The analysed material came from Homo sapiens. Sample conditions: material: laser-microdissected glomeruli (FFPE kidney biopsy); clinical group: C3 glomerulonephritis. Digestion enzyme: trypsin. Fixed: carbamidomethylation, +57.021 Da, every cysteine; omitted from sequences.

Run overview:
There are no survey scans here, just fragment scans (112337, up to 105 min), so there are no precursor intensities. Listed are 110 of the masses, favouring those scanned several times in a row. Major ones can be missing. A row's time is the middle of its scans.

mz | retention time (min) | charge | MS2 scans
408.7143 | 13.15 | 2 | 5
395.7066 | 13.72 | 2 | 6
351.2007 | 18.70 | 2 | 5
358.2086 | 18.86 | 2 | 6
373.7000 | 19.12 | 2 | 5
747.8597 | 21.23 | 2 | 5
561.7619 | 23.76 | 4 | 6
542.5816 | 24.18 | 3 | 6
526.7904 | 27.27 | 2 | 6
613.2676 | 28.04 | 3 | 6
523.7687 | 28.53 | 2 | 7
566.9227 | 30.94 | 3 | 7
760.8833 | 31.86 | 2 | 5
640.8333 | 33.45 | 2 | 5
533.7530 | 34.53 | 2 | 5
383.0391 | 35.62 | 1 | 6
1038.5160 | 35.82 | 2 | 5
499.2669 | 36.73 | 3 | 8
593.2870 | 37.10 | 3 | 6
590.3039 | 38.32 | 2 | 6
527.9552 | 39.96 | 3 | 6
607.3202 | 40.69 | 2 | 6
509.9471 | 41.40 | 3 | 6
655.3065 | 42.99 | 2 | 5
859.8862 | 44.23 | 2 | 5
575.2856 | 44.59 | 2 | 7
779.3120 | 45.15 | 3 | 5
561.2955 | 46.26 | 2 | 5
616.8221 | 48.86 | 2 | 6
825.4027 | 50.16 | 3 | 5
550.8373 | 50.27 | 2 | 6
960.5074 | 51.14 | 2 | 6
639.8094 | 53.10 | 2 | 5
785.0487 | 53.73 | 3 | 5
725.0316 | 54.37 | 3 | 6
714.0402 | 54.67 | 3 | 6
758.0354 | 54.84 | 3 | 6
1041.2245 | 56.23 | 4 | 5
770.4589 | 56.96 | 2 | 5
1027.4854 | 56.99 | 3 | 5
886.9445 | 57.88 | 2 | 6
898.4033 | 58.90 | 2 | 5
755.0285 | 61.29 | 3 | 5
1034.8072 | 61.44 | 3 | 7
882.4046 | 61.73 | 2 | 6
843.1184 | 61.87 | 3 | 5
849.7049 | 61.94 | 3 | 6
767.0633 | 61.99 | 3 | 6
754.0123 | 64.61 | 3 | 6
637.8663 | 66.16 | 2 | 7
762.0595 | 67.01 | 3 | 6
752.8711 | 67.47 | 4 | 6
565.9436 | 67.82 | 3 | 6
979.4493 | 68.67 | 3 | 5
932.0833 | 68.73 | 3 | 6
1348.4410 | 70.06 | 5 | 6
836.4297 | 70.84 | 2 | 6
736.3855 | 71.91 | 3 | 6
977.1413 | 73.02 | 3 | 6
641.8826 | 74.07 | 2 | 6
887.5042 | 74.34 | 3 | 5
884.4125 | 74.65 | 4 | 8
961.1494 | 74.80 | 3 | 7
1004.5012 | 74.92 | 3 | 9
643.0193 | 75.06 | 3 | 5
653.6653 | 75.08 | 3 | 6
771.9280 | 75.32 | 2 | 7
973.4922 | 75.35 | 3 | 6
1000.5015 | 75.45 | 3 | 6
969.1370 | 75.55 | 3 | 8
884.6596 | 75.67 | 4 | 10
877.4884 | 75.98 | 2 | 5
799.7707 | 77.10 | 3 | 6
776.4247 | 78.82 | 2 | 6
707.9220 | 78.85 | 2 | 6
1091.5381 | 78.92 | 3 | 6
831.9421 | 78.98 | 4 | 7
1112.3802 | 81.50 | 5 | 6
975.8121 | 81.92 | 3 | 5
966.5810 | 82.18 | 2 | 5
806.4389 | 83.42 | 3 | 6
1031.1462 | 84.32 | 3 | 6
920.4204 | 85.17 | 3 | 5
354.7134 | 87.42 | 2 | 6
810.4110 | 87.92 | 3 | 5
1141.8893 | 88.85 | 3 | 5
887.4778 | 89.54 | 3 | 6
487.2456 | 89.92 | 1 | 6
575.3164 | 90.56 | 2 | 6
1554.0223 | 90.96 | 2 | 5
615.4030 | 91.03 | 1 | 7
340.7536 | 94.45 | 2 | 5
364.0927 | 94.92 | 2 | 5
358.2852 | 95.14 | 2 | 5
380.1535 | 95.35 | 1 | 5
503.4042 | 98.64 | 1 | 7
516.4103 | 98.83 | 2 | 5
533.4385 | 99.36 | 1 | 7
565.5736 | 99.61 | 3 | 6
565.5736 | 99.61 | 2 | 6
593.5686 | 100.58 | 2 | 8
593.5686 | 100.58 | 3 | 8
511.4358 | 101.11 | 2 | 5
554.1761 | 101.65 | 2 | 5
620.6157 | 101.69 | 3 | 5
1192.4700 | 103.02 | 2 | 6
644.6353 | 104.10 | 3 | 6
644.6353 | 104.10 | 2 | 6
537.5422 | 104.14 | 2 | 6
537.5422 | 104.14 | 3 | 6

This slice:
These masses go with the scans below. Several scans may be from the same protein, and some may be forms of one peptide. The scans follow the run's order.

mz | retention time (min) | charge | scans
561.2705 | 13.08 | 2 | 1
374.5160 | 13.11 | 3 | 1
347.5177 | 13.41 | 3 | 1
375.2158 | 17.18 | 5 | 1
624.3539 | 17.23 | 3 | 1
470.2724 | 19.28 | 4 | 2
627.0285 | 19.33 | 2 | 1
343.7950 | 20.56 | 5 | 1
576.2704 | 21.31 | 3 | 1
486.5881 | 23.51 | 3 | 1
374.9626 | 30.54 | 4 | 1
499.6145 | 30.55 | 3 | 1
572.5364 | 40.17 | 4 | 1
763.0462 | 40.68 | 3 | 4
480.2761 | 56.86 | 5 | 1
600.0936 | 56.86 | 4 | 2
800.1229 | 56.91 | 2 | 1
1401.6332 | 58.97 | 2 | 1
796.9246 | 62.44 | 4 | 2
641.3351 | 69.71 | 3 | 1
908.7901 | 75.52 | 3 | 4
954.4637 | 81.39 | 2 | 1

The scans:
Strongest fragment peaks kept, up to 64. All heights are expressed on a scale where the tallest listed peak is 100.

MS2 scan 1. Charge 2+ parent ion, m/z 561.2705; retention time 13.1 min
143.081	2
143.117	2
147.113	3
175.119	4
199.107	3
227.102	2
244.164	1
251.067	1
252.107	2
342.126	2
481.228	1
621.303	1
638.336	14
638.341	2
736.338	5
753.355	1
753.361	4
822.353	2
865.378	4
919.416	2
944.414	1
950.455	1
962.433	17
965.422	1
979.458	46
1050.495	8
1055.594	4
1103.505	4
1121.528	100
Putative peptide: AAPEDSGRYR
Certainty: secure, 99%
Protein: Basement membrane-specific heparan sulfate proteoglycan core protein (HSPG2, P98160)
Fragment ions: 143.08 b2, 175.12 y1, 199.11 internal PE-28, 227.10 internal PE, 342.13 internal PED, 481.23 y8-18(2+), 621.30 y5-17, 638.34 y5, 736.34 y6-17, 753.36 y6, 865.38 y7-17, 962.43 y8-17, 979.46 y8, 1050.50 y9, 1121.53 parent

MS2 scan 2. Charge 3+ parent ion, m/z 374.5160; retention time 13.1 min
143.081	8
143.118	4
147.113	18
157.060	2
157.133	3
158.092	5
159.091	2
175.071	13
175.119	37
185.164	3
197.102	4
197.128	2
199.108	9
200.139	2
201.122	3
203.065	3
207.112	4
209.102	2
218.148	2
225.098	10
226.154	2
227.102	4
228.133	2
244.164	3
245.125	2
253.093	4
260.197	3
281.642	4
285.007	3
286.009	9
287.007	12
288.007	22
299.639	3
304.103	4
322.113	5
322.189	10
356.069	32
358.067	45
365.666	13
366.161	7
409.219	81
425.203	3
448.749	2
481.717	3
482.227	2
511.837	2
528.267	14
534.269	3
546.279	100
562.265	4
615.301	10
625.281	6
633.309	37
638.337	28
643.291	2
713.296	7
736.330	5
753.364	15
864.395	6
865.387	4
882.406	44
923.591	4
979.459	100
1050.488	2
Same neutral mass as scan 1, at another charge and at about the same time. Recurring here: scan 1's b2, y1, y5, y6, y8 and y9.
Putative peptide: AAPEDSGRYR
Certainty: secure, 99%
Protein: Basement membrane-specific heparan sulfate proteoglycan core protein (HSPG2, P98160)
Fragment ions: 143.08 b2, 158.09 y1-17, 175.12 y1, 481.72 y8-17(2+), 638.34 y5, 736.33 y6-17, 753.36 y6, 864.40 y7-18, 865.39 y7-17, 882.41 y7, 979.46 y8, 1050.49 y9

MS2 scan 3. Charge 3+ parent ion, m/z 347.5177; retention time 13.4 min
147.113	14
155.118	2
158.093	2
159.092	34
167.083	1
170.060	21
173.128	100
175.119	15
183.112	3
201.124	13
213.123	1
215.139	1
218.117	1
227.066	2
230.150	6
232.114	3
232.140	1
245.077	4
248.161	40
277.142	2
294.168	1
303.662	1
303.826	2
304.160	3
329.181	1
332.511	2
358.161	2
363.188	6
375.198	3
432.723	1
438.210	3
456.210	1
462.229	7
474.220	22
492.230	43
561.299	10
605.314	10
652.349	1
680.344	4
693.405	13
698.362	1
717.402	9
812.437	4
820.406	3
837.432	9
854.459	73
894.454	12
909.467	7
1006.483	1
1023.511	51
Putative peptide: WHRVSAER
Certainty: secure, 99%
Protein: Basement membrane-specific heparan sulfate proteoglycan core protein (HSPG2, P98160)
Fragment ions: 158.09 y1-17, 159.09 imm. W, 175.12 y1, 232.11 b3-17(2+), 304.16 y2, 375.20 y3, 462.23 y4, 561.30 y5, 717.40 y6, 837.43 y7-17, 854.46 y7

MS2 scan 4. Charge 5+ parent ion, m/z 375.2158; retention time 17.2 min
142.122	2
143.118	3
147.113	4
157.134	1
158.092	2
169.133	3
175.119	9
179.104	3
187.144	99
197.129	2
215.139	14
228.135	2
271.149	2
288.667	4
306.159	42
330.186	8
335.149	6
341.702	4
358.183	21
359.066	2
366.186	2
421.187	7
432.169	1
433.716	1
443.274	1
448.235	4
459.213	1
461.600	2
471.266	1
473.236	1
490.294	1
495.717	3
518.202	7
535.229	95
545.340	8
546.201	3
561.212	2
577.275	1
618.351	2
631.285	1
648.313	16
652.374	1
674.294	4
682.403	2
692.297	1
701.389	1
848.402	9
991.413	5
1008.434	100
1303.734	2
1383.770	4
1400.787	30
Putative peptide: RGGSLPVRHQTHGSLLR as its M+1 isotope
Certainty: probable, 90%
Protein: Basement membrane-specific heparan sulfate proteoglycan core protein (HSPG2, P98160)
Fragment ions: 158.09 y1-17, 175.12 y1, 228.14 y6(3+), 271.15 b3, 330.19 a4, 341.70 y6(2+), 358.18 b4, 443.27 a5, 471.27 b5, 545.34 y5, 652.37 y11(2+), 682.40 y6, 1303.73 y11, 1383.77 y12-17, 1400.79 y12

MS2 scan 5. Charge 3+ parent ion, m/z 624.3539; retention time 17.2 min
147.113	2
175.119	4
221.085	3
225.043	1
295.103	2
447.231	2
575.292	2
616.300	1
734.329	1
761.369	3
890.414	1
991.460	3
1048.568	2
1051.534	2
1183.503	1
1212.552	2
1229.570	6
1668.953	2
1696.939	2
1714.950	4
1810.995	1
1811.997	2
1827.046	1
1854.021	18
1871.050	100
Putative peptide: RGGSLPVRHQTHGSLLR
Certainty: uncertain, 60%
Not ruled out: something unlisted (uncertain, 40%)
Protein: Basement membrane-specific heparan sulfate proteoglycan core protein (HSPG2, P98160), if the peptide is right
Fragment ions: 175.12 y1, 1048.57 y9, 1696.94 b16, 1714.95 y16, 1871.05 parent
Probable second peptide in the scan: QQTEWQSGQR [z=2] - 447.23 y4, 575.29 y5, 761.37 y6, 890.41 y7, 991.46 y8

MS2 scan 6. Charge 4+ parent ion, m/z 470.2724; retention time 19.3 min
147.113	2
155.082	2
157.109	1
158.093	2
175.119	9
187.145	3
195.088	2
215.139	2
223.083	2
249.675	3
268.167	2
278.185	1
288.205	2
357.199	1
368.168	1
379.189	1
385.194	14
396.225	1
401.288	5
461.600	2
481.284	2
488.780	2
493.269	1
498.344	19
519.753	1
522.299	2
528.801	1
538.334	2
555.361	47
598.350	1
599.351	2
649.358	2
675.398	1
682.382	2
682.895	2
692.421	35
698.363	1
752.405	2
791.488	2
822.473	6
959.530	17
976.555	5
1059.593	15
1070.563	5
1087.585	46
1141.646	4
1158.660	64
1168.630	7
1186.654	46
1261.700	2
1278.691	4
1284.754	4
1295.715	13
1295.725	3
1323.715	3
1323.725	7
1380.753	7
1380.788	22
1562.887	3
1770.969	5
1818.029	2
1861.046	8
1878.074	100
Putative peptide: RGGNLPARHQVHGPLLR
Certainty: secure, 99%
Protein: Basement membrane-specific heparan sulfate proteoglycan core protein (HSPG2, P98160)
Fragment ions: 155.08 internal GP, 157.11 y1-18, 158.09 y1-17, 175.12 y1, 195.09 internal HG, 249.68 y4(2+), 268.17 internal GPL, 278.19 y5(2+), 288.21 y2, 357.20 a4, 368.17 b4-17, 385.19 b4, 396.23 b11(3+), 401.29 y3, 493.27 b14(3+), 498.34 y4, 528.80 y9(2+), 538.33 y5-17, 555.36 y5, 598.35 y10-17(2+), 675.40 y6-17, 682.38 y12-17(2+), 692.42 y6, 791.49 y7, 822.47 b8, 959.53 b9, 1059.59 a10, 1070.56 b10-17, 1087.59 b10, 1158.66 a11, 1168.63 b11-18, 1186.65 b11, 1295.73 a12, 1323.72 b12, 1380.75 b13, 1380.79 y12, 1878.07 parent

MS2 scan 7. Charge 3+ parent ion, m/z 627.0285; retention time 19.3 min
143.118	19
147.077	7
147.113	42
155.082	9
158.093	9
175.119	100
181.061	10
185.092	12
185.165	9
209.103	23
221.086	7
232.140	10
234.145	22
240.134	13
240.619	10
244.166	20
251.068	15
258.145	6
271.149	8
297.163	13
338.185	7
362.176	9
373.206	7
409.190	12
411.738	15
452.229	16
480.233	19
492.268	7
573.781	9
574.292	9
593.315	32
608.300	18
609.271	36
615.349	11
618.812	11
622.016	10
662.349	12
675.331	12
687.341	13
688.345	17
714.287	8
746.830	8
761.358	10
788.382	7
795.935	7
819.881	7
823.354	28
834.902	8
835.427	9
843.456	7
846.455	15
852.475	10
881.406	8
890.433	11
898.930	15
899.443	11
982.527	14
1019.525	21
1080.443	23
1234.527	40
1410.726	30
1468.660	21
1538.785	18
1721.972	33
Putative peptide: RGGNLPARHQVHGPLLR as its M+1 isotope
Certainty: outside chance, 30%
Not ruled out: something unlisted (favoured, 70%)
Protein: Basement membrane-specific heparan sulfate proteoglycan core protein (HSPG2, P98160), if the peptide is right
Fragment ions: 158.09 y1-17, 175.12 y1, 271.15 b3, 411.74 b8(2+), 662.35 b12(2+), 795.94 b15(2+), 843.46 b16-18(2+), 852.48 b16(2+), 1721.97 y16

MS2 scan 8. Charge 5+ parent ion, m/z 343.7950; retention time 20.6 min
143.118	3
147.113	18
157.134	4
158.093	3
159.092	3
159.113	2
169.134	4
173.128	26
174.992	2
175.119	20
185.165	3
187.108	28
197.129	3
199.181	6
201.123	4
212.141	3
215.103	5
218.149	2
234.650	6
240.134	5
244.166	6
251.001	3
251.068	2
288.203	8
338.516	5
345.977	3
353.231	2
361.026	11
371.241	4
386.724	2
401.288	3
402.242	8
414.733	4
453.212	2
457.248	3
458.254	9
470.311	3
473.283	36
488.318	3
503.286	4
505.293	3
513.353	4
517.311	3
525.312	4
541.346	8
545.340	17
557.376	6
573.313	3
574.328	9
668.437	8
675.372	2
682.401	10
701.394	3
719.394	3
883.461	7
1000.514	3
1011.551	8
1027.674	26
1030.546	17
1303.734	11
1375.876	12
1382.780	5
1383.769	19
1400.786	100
Putative peptide: GGSLPVRHQTHGSLLR
Certainty: secure, 99%
Protein: Basement membrane-specific heparan sulfate proteoglycan core protein (HSPG2, P98160)
Fragment ions: 158.09 y1-17, 175.12 y1, 288.20 y2, 353.23 internal PVR, 401.29 y3, 470.31 y4-18, 488.32 y4, 505.29 y13(3+), 545.34 y5, 682.40 y6, 719.39 internal PVRHQT, 1030.55 y9-18, 1303.73 y11, 1382.78 y12-18, 1383.77 y12-17, 1400.79 y12

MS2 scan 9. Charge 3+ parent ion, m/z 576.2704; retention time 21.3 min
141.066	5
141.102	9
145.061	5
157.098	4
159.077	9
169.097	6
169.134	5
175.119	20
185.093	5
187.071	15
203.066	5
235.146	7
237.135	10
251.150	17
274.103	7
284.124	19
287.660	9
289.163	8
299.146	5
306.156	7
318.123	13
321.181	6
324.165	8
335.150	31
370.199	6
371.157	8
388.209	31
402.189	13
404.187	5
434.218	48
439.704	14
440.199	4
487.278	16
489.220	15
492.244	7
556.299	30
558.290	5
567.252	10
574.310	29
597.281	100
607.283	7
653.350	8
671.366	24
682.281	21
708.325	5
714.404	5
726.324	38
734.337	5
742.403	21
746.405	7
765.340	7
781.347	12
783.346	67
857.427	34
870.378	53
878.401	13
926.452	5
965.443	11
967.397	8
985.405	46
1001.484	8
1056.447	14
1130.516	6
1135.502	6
Putative peptide: LHHVSPADSGEYVCR
Certainty: secure, 99%
Protein: Basement membrane-specific heparan sulfate proteoglycan core protein (HSPG2, P98160)
Fragment ions: 141.10 internal PA-28, 145.06 internal SG, 157.10 internal SP-28, 159.08 internal AD-28, 169.10 internal PA, 175.12 y1, 185.09 internal SP, 187.07 internal AD, 203.07 internal DS, 237.14 internal HV, 251.15 b2, 274.10 internal ADS, 284.12 internal PAD, 287.66 b5(2+), 299.15 y4(2+), 306.16 internal HVS-18, 318.12 y2-17, 324.17 internal HVS, 335.15 y2, 370.20 b3-18, 371.16 internal SPAD, 388.21 b3, 434.22 y3, 487.28 b4, 492.24 b10-18(2+), 556.30 b5-18, 574.31 b5, 597.28 y4, 653.35 b6-18, 671.37 b6, 714.40 a7, 726.32 y5, 742.40 b7, 765.34 y6-18, 783.35 y6, 857.43 b8, 870.38 y7, 926.45 b9-18, 967.40 y8-18, 985.41 y8, 1001.48 b10, 1056.45 y9, 1130.52 b11

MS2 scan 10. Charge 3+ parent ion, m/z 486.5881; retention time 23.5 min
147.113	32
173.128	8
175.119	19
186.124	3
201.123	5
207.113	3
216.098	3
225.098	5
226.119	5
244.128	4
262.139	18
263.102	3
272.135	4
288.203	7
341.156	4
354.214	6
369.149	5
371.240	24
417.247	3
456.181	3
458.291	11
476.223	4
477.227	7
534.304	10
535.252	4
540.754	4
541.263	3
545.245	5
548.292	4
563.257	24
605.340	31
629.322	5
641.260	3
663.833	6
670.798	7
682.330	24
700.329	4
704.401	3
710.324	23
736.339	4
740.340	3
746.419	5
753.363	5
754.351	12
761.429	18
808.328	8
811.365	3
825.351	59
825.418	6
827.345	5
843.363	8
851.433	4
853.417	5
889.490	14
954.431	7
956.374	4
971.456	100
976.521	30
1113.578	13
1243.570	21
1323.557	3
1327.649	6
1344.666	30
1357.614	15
Putative peptide: LSGSHSQGVAYPVR
Certainty: secure, 99%
Protein: Basement membrane-specific heparan sulfate proteoglycan core protein (HSPG2, P98160)
Fragment ions: 173.13 a2, 175.12 y1, 186.12 y3(2+), 201.12 b2, 354.21 y3-17, 369.15 internal SGSH, 371.24 y3, 534.30 y4, 535.25 b11-18(2+), 548.29 y10-18(2+), 605.34 y5, 629.32 y12(2+), 663.83 y13-18(2+), 736.34 b8-18, 754.35 b8, 761.43 y7, 825.42 a9, 853.42 b9, 889.49 y8, 976.52 y9, 1113.58 y10, 1327.65 y13-17, 1344.67 y13
Probable second peptide in the scan: RDFGSFDK [z=2] - 147.11 y1, 262.14 y2, 272.14 b2, 476.22 b4, 563.26 b5, 700.33 y6, 710.32 b6, 825.35 b7

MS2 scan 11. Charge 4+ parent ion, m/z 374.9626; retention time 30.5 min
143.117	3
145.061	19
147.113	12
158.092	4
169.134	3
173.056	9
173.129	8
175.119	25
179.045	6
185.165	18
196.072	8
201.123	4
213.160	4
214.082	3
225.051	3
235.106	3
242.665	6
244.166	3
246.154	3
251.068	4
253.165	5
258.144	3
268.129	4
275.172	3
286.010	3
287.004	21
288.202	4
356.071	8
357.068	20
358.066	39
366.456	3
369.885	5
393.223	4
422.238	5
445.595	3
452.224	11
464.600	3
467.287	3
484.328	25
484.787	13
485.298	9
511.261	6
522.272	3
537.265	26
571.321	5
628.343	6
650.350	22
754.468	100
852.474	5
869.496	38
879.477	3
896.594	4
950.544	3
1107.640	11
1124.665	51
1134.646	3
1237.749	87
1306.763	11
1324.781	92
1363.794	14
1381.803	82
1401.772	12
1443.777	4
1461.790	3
Putative peptide: DGSLRVN[+0.9840]GGRPVLR
Certainty: secure, 99%
Protein: Basement membrane-specific heparan sulfate proteoglycan core protein (HSPG2, P98160)
Fragment ions: 145.06 a2, 158.09 y1-17, 173.06 b2, 173.13 internal SL-28, 175.12 y1, 185.17 internal VL-28, 201.12 internal SL, 213.16 internal VL, 242.67 y4(2+), 258.14 internal GSL, 288.20 y2, 484.33 y4, 484.79 y9(2+), 511.26 b5-18, 628.34 b6, 754.47 y7, 852.47 y8-17, 869.50 y8, 1107.64 y10-17, 1124.67 y10, 1237.75 y11, 1306.76 y12-18, 1324.78 y12, 1363.79 y13-18, 1381.80 y13

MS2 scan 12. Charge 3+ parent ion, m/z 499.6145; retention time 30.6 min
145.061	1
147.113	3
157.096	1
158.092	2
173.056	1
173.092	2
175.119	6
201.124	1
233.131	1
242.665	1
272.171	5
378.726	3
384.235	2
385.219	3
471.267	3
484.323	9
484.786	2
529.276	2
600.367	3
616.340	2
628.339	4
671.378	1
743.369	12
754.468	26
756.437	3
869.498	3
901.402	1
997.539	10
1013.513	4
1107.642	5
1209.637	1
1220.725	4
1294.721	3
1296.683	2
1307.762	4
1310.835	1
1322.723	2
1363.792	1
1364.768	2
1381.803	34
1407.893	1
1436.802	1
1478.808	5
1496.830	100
Same neutral mass as scan 11, in a different charge state and at about the same time. Shared peaks include that scan's b6, y1, y4, y4(2+), y7, y8, y9(2+) and y13.
Putative peptide: DGSLRVN[+0.9840]GGRPVLR
Certainty: secure, 99%
Protein: Basement membrane-specific heparan sulfate proteoglycan core protein (HSPG2, P98160)
Fragment ions: 145.06 a2, 158.09 y1-17, 173.06 b2, 175.12 y1, 201.12 internal SL, 242.67 y4(2+), 484.32 y4, 484.79 y9(2+), 529.28 b5, 628.34 b6, 743.37 b7, 754.47 y7, 869.50 y8, 1013.51 b10, 1107.64 y10-17, 1209.64 b12, 1220.73 y11-17, 1294.72 a13, 1307.76 y12-17, 1322.72 b13, 1363.79 y13-18, 1364.77 y13-17, 1381.80 y13, 1496.83 parent

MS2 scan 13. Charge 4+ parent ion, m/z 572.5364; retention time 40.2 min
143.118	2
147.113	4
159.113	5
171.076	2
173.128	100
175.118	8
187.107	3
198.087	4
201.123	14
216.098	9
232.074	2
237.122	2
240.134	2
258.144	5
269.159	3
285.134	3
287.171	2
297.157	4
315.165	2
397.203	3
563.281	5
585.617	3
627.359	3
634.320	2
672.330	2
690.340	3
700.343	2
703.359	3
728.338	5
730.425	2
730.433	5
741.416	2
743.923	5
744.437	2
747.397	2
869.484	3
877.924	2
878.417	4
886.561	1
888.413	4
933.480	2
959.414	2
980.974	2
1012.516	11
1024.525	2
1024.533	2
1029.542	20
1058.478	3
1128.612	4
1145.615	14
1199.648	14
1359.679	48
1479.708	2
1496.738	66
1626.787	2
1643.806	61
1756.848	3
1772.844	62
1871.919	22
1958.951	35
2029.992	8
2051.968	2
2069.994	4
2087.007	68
Putative peptide: SIGASVEFHCAVPSDRGTQLR
Certainty: secure, 99%
Protein: Basement membrane-specific heparan sulfate proteoglycan core protein (HSPG2, P98160)
Fragment ions: 159.11 internal SV-28, 173.13 a2, 175.12 y1, 187.11 internal SV, 198.09 internal GAS-18, 201.12 b2, 216.10 internal GAS, 232.07 internal CA, 240.13 b3-18, 258.14 b3, 285.13 internal FH, 315.17 internal GASV, 730.43 y6, 877.92 y15-18(2+), 878.42 y15-17(2+), 1012.52 y9-17, 1029.54 y9, 1128.61 y10, 1199.65 y11, 1359.68 y12, 1479.71 y13-17, 1496.74 y13, 1626.79 y14-17, 1643.81 y14, 1772.84 y15, 1871.92 y16, 1958.95 y17, 2029.99 y18, 2069.99 y19-17, 2087.01 y19

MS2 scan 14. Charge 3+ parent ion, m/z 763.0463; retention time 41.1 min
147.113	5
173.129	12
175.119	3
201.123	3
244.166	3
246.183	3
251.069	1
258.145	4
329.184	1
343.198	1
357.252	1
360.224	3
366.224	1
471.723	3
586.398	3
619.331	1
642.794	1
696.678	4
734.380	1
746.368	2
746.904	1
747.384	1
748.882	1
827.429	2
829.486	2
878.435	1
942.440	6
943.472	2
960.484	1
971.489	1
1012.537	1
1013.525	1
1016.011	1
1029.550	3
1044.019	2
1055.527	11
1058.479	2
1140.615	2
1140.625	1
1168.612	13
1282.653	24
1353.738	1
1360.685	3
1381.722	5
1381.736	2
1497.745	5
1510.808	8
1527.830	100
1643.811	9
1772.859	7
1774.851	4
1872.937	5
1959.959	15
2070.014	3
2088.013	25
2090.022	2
Same neutral mass as scan 13, in a different charge state. Recurring here: scan 13's b2, b3, y1, y9, y14 and y15.
Putative peptide: SIGASVEFHCAVPSDRGTQLR
Certainty: probable, 90%
Protein: Basement membrane-specific heparan sulfate proteoglycan core protein (HSPG2, P98160)
Fragment ions: 173.13 a2, 175.12 y1, 201.12 b2, 258.15 b3, 329.18 b4, 748.88 y13(2+), 878.44 y15-17(2+), 1012.54 y9-17, 1029.55 y9, 1044.02 y19(2+), 1643.81 y14, 1772.86 y15, 2070.01 y19-17

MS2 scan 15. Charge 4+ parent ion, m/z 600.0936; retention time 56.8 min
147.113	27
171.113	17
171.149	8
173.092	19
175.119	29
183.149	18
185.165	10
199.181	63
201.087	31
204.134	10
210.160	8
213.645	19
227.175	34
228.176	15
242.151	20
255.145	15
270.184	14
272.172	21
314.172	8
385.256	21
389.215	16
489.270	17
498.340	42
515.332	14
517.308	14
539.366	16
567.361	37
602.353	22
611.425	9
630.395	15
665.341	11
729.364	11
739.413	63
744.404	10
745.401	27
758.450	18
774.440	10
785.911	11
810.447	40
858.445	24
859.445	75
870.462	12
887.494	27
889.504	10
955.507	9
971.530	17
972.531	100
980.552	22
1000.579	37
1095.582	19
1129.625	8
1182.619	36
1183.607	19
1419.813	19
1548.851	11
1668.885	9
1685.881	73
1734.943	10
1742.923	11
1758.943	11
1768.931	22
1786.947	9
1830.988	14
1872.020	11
Putative peptide: LRSPLPWQHRLEGDTLIIPR
Certainty: secure, 99%
Protein: Basement membrane-specific heparan sulfate proteoglycan core protein (HSPG2, P98160)
Fragment ions: 175.12 y1, 255.15 y2-17, 272.17 y2, 385.26 y3, 498.34 y4, 539.37 a5, 567.36 b5, 611.43 y5, 774.44 y13(2+), 972.53 y16(2+), 1419.81 y12, 1668.89 b14-17, 1685.88 b14, 1758.94 a15, 1768.93 b15-18, 1786.95 b15, 1830.99 y15

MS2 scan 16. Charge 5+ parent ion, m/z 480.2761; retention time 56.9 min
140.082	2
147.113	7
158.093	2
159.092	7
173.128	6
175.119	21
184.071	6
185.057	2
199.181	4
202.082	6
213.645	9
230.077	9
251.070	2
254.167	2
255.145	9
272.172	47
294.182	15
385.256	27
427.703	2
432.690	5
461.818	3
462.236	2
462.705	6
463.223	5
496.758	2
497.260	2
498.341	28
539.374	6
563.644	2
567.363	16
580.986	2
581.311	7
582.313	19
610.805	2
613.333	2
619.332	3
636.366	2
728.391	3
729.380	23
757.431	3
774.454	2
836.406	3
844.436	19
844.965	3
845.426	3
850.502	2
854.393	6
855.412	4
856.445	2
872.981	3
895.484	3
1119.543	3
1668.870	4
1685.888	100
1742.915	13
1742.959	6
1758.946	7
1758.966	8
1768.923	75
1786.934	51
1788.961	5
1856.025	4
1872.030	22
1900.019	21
The same neutral mass as scan 15, at another charge and at about the same time. Shared peaks include scan 15's b5, b14, b15, y1, y2, y3 and y4.
Putative peptide: LRSPLPWQHRLEGDTLIIPR
Certainty: secure, 99%
Protein: Basement membrane-specific heparan sulfate proteoglycan core protein (HSPG2, P98160)
Fragment ions: 158.09 y1-17, 159.09 imm. W, 175.12 y1, 255.15 y2-17, 272.17 y2, 385.26 y3, 498.34 y4, 567.36 b5, 636.37 b10(2+), 757.43 b12(2+), 850.50 b7, 1668.87 b14-17, 1685.89 b14, 1758.95 a15, 1768.92 b15-18, 1786.93 b15, 1872.03 a16, 1900.02 b16

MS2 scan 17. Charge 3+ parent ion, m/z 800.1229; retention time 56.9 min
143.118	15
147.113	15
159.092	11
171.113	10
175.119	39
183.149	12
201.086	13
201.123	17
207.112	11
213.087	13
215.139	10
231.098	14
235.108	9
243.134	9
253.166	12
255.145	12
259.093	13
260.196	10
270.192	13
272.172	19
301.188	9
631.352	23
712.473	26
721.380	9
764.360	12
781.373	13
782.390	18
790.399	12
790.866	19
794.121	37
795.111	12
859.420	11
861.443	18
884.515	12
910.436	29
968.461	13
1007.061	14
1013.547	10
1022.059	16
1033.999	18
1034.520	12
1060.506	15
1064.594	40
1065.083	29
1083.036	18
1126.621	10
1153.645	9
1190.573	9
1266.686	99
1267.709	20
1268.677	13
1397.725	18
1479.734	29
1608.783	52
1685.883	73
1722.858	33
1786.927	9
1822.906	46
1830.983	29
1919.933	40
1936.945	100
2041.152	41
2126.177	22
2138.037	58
Putative peptide: LRSPLPWQHRLEGDTLIIPR as its M+1 isotope
Certainty: secure, 99%
Protein: Basement membrane-specific heparan sulfate proteoglycan core protein (HSPG2, P98160)
Fragment ions: 159.09 imm. W, 175.12 y1, 253.17 b2-17, 255.15 y2-17, 270.19 b2, 272.17 y2, 712.47 y6, 794.12 parent-17(3+), 884.52 y8, 1007.06 b17(2+), 1013.55 y9, 1064.59 y18(2+), 1685.88 b14, 1786.93 b15, 1830.98 y15, 2041.15 y17, 2126.18 b18

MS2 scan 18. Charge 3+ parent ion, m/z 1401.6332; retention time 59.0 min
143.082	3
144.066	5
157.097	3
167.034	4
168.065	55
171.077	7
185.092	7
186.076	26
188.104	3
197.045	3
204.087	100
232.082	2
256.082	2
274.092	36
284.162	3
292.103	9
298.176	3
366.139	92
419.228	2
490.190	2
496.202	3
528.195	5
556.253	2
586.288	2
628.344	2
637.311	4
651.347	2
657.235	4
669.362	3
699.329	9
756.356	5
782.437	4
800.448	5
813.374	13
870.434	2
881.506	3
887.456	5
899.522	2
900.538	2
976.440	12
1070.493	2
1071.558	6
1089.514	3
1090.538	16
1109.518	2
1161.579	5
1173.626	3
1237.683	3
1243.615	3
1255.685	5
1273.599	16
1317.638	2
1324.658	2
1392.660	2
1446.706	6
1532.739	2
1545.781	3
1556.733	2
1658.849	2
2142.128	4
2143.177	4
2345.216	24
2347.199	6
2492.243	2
Putative peptide: SLTQGSLIVGDLAPVNGTSQGK, glycosylated (about 2061 Da of glycan, composition uncertain)
Certainty: probable, 90%
Protein: Basement membrane-specific heparan sulfate proteoglycan core protein (HSPG2, P98160)
Fragment ions: 144.07 ox HexNAc fragment, 157.10 internal VG, 168.07 ox HexNAc-2H2O, 186.08 ox HexNAc-H2O, 204.09 ox HexNAc, 284.16 b3-18, 366.14 ox HexHexNAc, 419.23 y4, 528.20 ox Hex2HexNAc, 669.36 b7-18, 782.44 b8-18, 800.45 b8, 870.43 y9-17, 881.51 b9-18, 887.46 y9, 899.52 b9, 1071.56 b11, 1237.68 b13-18, 1243.62 y13, 1255.69 b13, 2142.13 Y0, 2345.22 Y1

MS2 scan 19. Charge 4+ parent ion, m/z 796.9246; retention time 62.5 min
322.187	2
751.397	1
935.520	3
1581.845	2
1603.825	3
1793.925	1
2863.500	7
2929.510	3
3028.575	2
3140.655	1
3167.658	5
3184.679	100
Putative peptide: RVPGSPTNLANRQPDFISFGLVGGRPEFR
Certainty: uncertain, 60%
Not ruled out: something unlisted (uncertain, 40%)
Protein: Basement membrane-specific heparan sulfate proteoglycan core protein (HSPG2, P98160), if the peptide is right
Fragment ions: 322.19 y2, 1581.85 y14, 1603.83 b15, 1793.93 y16, 2863.50 b27, 2929.51 y27, 3028.58 y28, 3184.68 parent

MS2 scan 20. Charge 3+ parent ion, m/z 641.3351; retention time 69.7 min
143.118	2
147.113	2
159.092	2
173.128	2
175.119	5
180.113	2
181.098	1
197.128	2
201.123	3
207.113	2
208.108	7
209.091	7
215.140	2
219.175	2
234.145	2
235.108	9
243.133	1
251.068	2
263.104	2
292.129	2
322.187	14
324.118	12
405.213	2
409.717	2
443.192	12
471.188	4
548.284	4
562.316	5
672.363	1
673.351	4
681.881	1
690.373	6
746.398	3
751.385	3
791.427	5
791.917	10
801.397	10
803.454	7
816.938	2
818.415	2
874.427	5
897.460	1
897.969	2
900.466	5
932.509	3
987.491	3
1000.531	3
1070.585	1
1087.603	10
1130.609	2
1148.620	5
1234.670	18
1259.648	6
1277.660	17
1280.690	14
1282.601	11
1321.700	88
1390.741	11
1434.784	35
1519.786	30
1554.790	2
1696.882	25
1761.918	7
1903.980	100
Putative peptide: QPDFISFGLVGGRPEFR
Certainty: secure, 99%
Protein: Basement membrane-specific heparan sulfate proteoglycan core protein (HSPG2, P98160)
Fragment ions: 173.13 internal IS-28, 175.12 y1, 201.12 internal IS, 207.11 internal SF-28, 208.11 b2-18, 209.09 b2-17, 235.11 internal SF, 263.10 internal DF, 292.13 internal SFG, 322.19 y2, 324.12 b3-17, 405.21 internal ISFG, 409.72 y7(2+), 471.19 b4-17, 548.28 y4, 791.43 y14(2+), 801.40 y7-17, 897.46 y16(2+), 897.97 y16(2+) isotope, 900.47 y8-17, 987.49 b9-18, 1070.59 y10-17, 1087.60 y10, 1234.67 y11, 1321.70 y12, 1434.78 y13, 1696.88 y15
Probable second peptide in the scan: EVTQLRHGVQELEIELQSQLSK [z=4] - 147.11 y1, 234.15 y2, 562.32 y5, 690.37 y6, 932.51 y8, 1148.62 b10, 1277.66 b11, 1390.74 b12, 1519.79 b13, 1761.92 b15

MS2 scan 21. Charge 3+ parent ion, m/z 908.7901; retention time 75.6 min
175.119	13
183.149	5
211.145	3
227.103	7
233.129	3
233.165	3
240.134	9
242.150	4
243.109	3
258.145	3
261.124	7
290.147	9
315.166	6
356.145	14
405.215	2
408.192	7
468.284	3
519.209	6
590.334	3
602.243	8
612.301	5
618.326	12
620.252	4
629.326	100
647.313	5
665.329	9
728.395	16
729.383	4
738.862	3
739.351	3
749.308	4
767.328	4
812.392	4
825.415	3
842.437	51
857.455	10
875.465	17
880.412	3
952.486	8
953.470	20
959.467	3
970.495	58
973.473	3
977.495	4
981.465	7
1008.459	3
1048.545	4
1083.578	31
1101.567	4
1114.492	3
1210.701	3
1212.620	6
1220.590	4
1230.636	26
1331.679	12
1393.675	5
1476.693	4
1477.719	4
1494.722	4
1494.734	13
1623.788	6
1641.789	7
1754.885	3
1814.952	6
Putative peptide: EKPYFPIPEEYTFIQNVPLEDR
Certainty: secure, 99%
Protein: Heterogeneous nuclear ribonucleoprotein U (HNRNPU, Q00839)
Fragment ions: 175.12 y1, 183.15 internal PI-28, 211.15 internal PI, 227.10 internal PE, 233.13 internal PY-28, 240.13 b2-18, 242.15 internal IQ, 243.11 internal QN, 258.15 b2, 261.12 internal PY, 290.15 y2, 315.17 y5(2+), 356.15 internal PEE, 408.19 internal PYF, 519.21 internal PEEY, 612.30 y5-17, 618.33 internal PYFPI, 629.33 y5, 647.31 b5-18, 665.33 b5, 728.40 y6, 738.86 b12-18(2+), 739.35 b12-17(2+), 767.33 internal PEEYTF, 812.39 y13(2+), 825.42 y7-17, 842.44 y7, 857.46 b7-18, 875.47 b7, 952.49 y8-18, 953.47 y8-17, 970.50 y8, 973.47 y16-17(2+), 1083.58 y9, 1101.57 b9, 1212.62 y10-18, 1230.64 y10, 1331.68 y11, 1393.68 b11, 1476.69 b12-18, 1477.72 y12-17, 1494.72 b12, 1623.79 y13, 1641.79 b13, 1754.89 b14

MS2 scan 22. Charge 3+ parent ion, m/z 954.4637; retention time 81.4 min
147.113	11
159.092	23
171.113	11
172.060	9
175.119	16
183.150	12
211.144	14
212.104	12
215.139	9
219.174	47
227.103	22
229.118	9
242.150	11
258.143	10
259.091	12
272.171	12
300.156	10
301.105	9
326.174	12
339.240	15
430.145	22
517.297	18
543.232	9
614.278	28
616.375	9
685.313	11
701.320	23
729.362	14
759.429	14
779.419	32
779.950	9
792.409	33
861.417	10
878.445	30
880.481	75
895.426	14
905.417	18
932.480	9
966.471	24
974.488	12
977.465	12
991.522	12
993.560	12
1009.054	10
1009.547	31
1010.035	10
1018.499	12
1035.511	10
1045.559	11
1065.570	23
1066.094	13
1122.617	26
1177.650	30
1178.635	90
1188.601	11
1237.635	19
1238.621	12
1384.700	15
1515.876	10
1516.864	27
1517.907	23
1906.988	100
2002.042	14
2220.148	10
Putative peptide: MKGNFTLPEVAECFDEITYVELQK
Certainty: secure, 99%
Protein: Heterogeneous nuclear ribonucleoprotein U (HNRNPU, Q00839)
Fragment ions: 147.11 y1, 258.14 y2-17, 300.16 internal EVA, 326.17 internal PEV, 517.30 y4, 616.38 y5, 779.42 y6, 792.41 b7, 880.48 y7, 993.56 y8, 1018.50 b9, 1122.62 y9, 1188.60 b11, 1237.64 y10, 1384.70 y11

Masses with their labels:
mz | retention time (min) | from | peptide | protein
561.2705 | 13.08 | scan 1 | AAPEDSGRYR | HSPG2
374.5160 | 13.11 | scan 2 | AAPEDSGRYR | HSPG2
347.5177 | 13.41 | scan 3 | WHRVSAER | HSPG2
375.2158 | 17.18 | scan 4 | RGGSLPVRHQTHGSLLR as its M+1 isotope | HSPG2
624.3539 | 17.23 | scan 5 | RGGSLPVRHQTHGSLLR (uncertain) | HSPG2, if the peptide is right
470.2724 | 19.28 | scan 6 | RGGNLPARHQVHGPLLR | HSPG2
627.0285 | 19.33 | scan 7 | RGGNLPARHQVHGPLLR as its M+1 isotope (only a guess) | HSPG2, if the peptide is right
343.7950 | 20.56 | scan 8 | GGSLPVRHQTHGSLLR | HSPG2
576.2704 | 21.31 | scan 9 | LHHVSPADSGEYVCR | HSPG2
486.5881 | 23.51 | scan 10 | LSGSHSQGVAYPVR | HSPG2
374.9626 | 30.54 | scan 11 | DGSLRVN[+0.9840]GGRPVLR | HSPG2
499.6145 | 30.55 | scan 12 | DGSLRVN[+0.9840]GGRPVLR | HSPG2
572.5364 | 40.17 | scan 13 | SIGASVEFHCAVPSDRGTQLR | HSPG2
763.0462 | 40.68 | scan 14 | SIGASVEFHCAVPSDRGTQLR | HSPG2
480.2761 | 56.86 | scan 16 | LRSPLPWQHRLEGDTLIIPR | HSPG2
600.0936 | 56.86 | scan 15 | LRSPLPWQHRLEGDTLIIPR | HSPG2
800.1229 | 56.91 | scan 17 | LRSPLPWQHRLEGDTLIIPR as its M+1 isotope | HSPG2
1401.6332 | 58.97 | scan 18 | SLTQGSLIVGDLAPVNGTSQGK carrying about 2061 Da of N-glycan of unsettled composition | HSPG2
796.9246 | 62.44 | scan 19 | RVPGSPTNLANRQPDFISFGLVGGRPEFR (uncertain) | HSPG2, if the peptide is right
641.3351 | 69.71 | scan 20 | QPDFISFGLVGGRPEFR | HSPG2
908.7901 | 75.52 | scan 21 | EKPYFPIPEEYTFIQNVPLEDR | HNRNPU
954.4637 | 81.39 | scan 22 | MKGNFTLPEVAECFDEITYVELQK | HNRNPU

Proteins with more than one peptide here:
- Scans 1, 2, 3, 4, 6, 8, 9, 10, 11, 12, 13, 14, 15, 16, 17, 18 and 20: 12 peptides of Basement membrane-specific heparan sulfate proteoglycan core protein (HSPG2, P98160). These scans cover residues 2377-2393, 2524-2537, 2780-2794, 2863-2879, 3248-3267, 3355-3364, 3412-3432, 3720-3736, 3765-3786, 4013-4020 and 4024-4037 of its 4391 residues. Scans 5, 7 and 19 may belong here too.
- Scans 21 and 22: 2 peptides of Heterogeneous nuclear ribonucleoprotein U (HNRNPU, Q00839). These scans cover residues 463-484 and 636-659 of its 825 residues.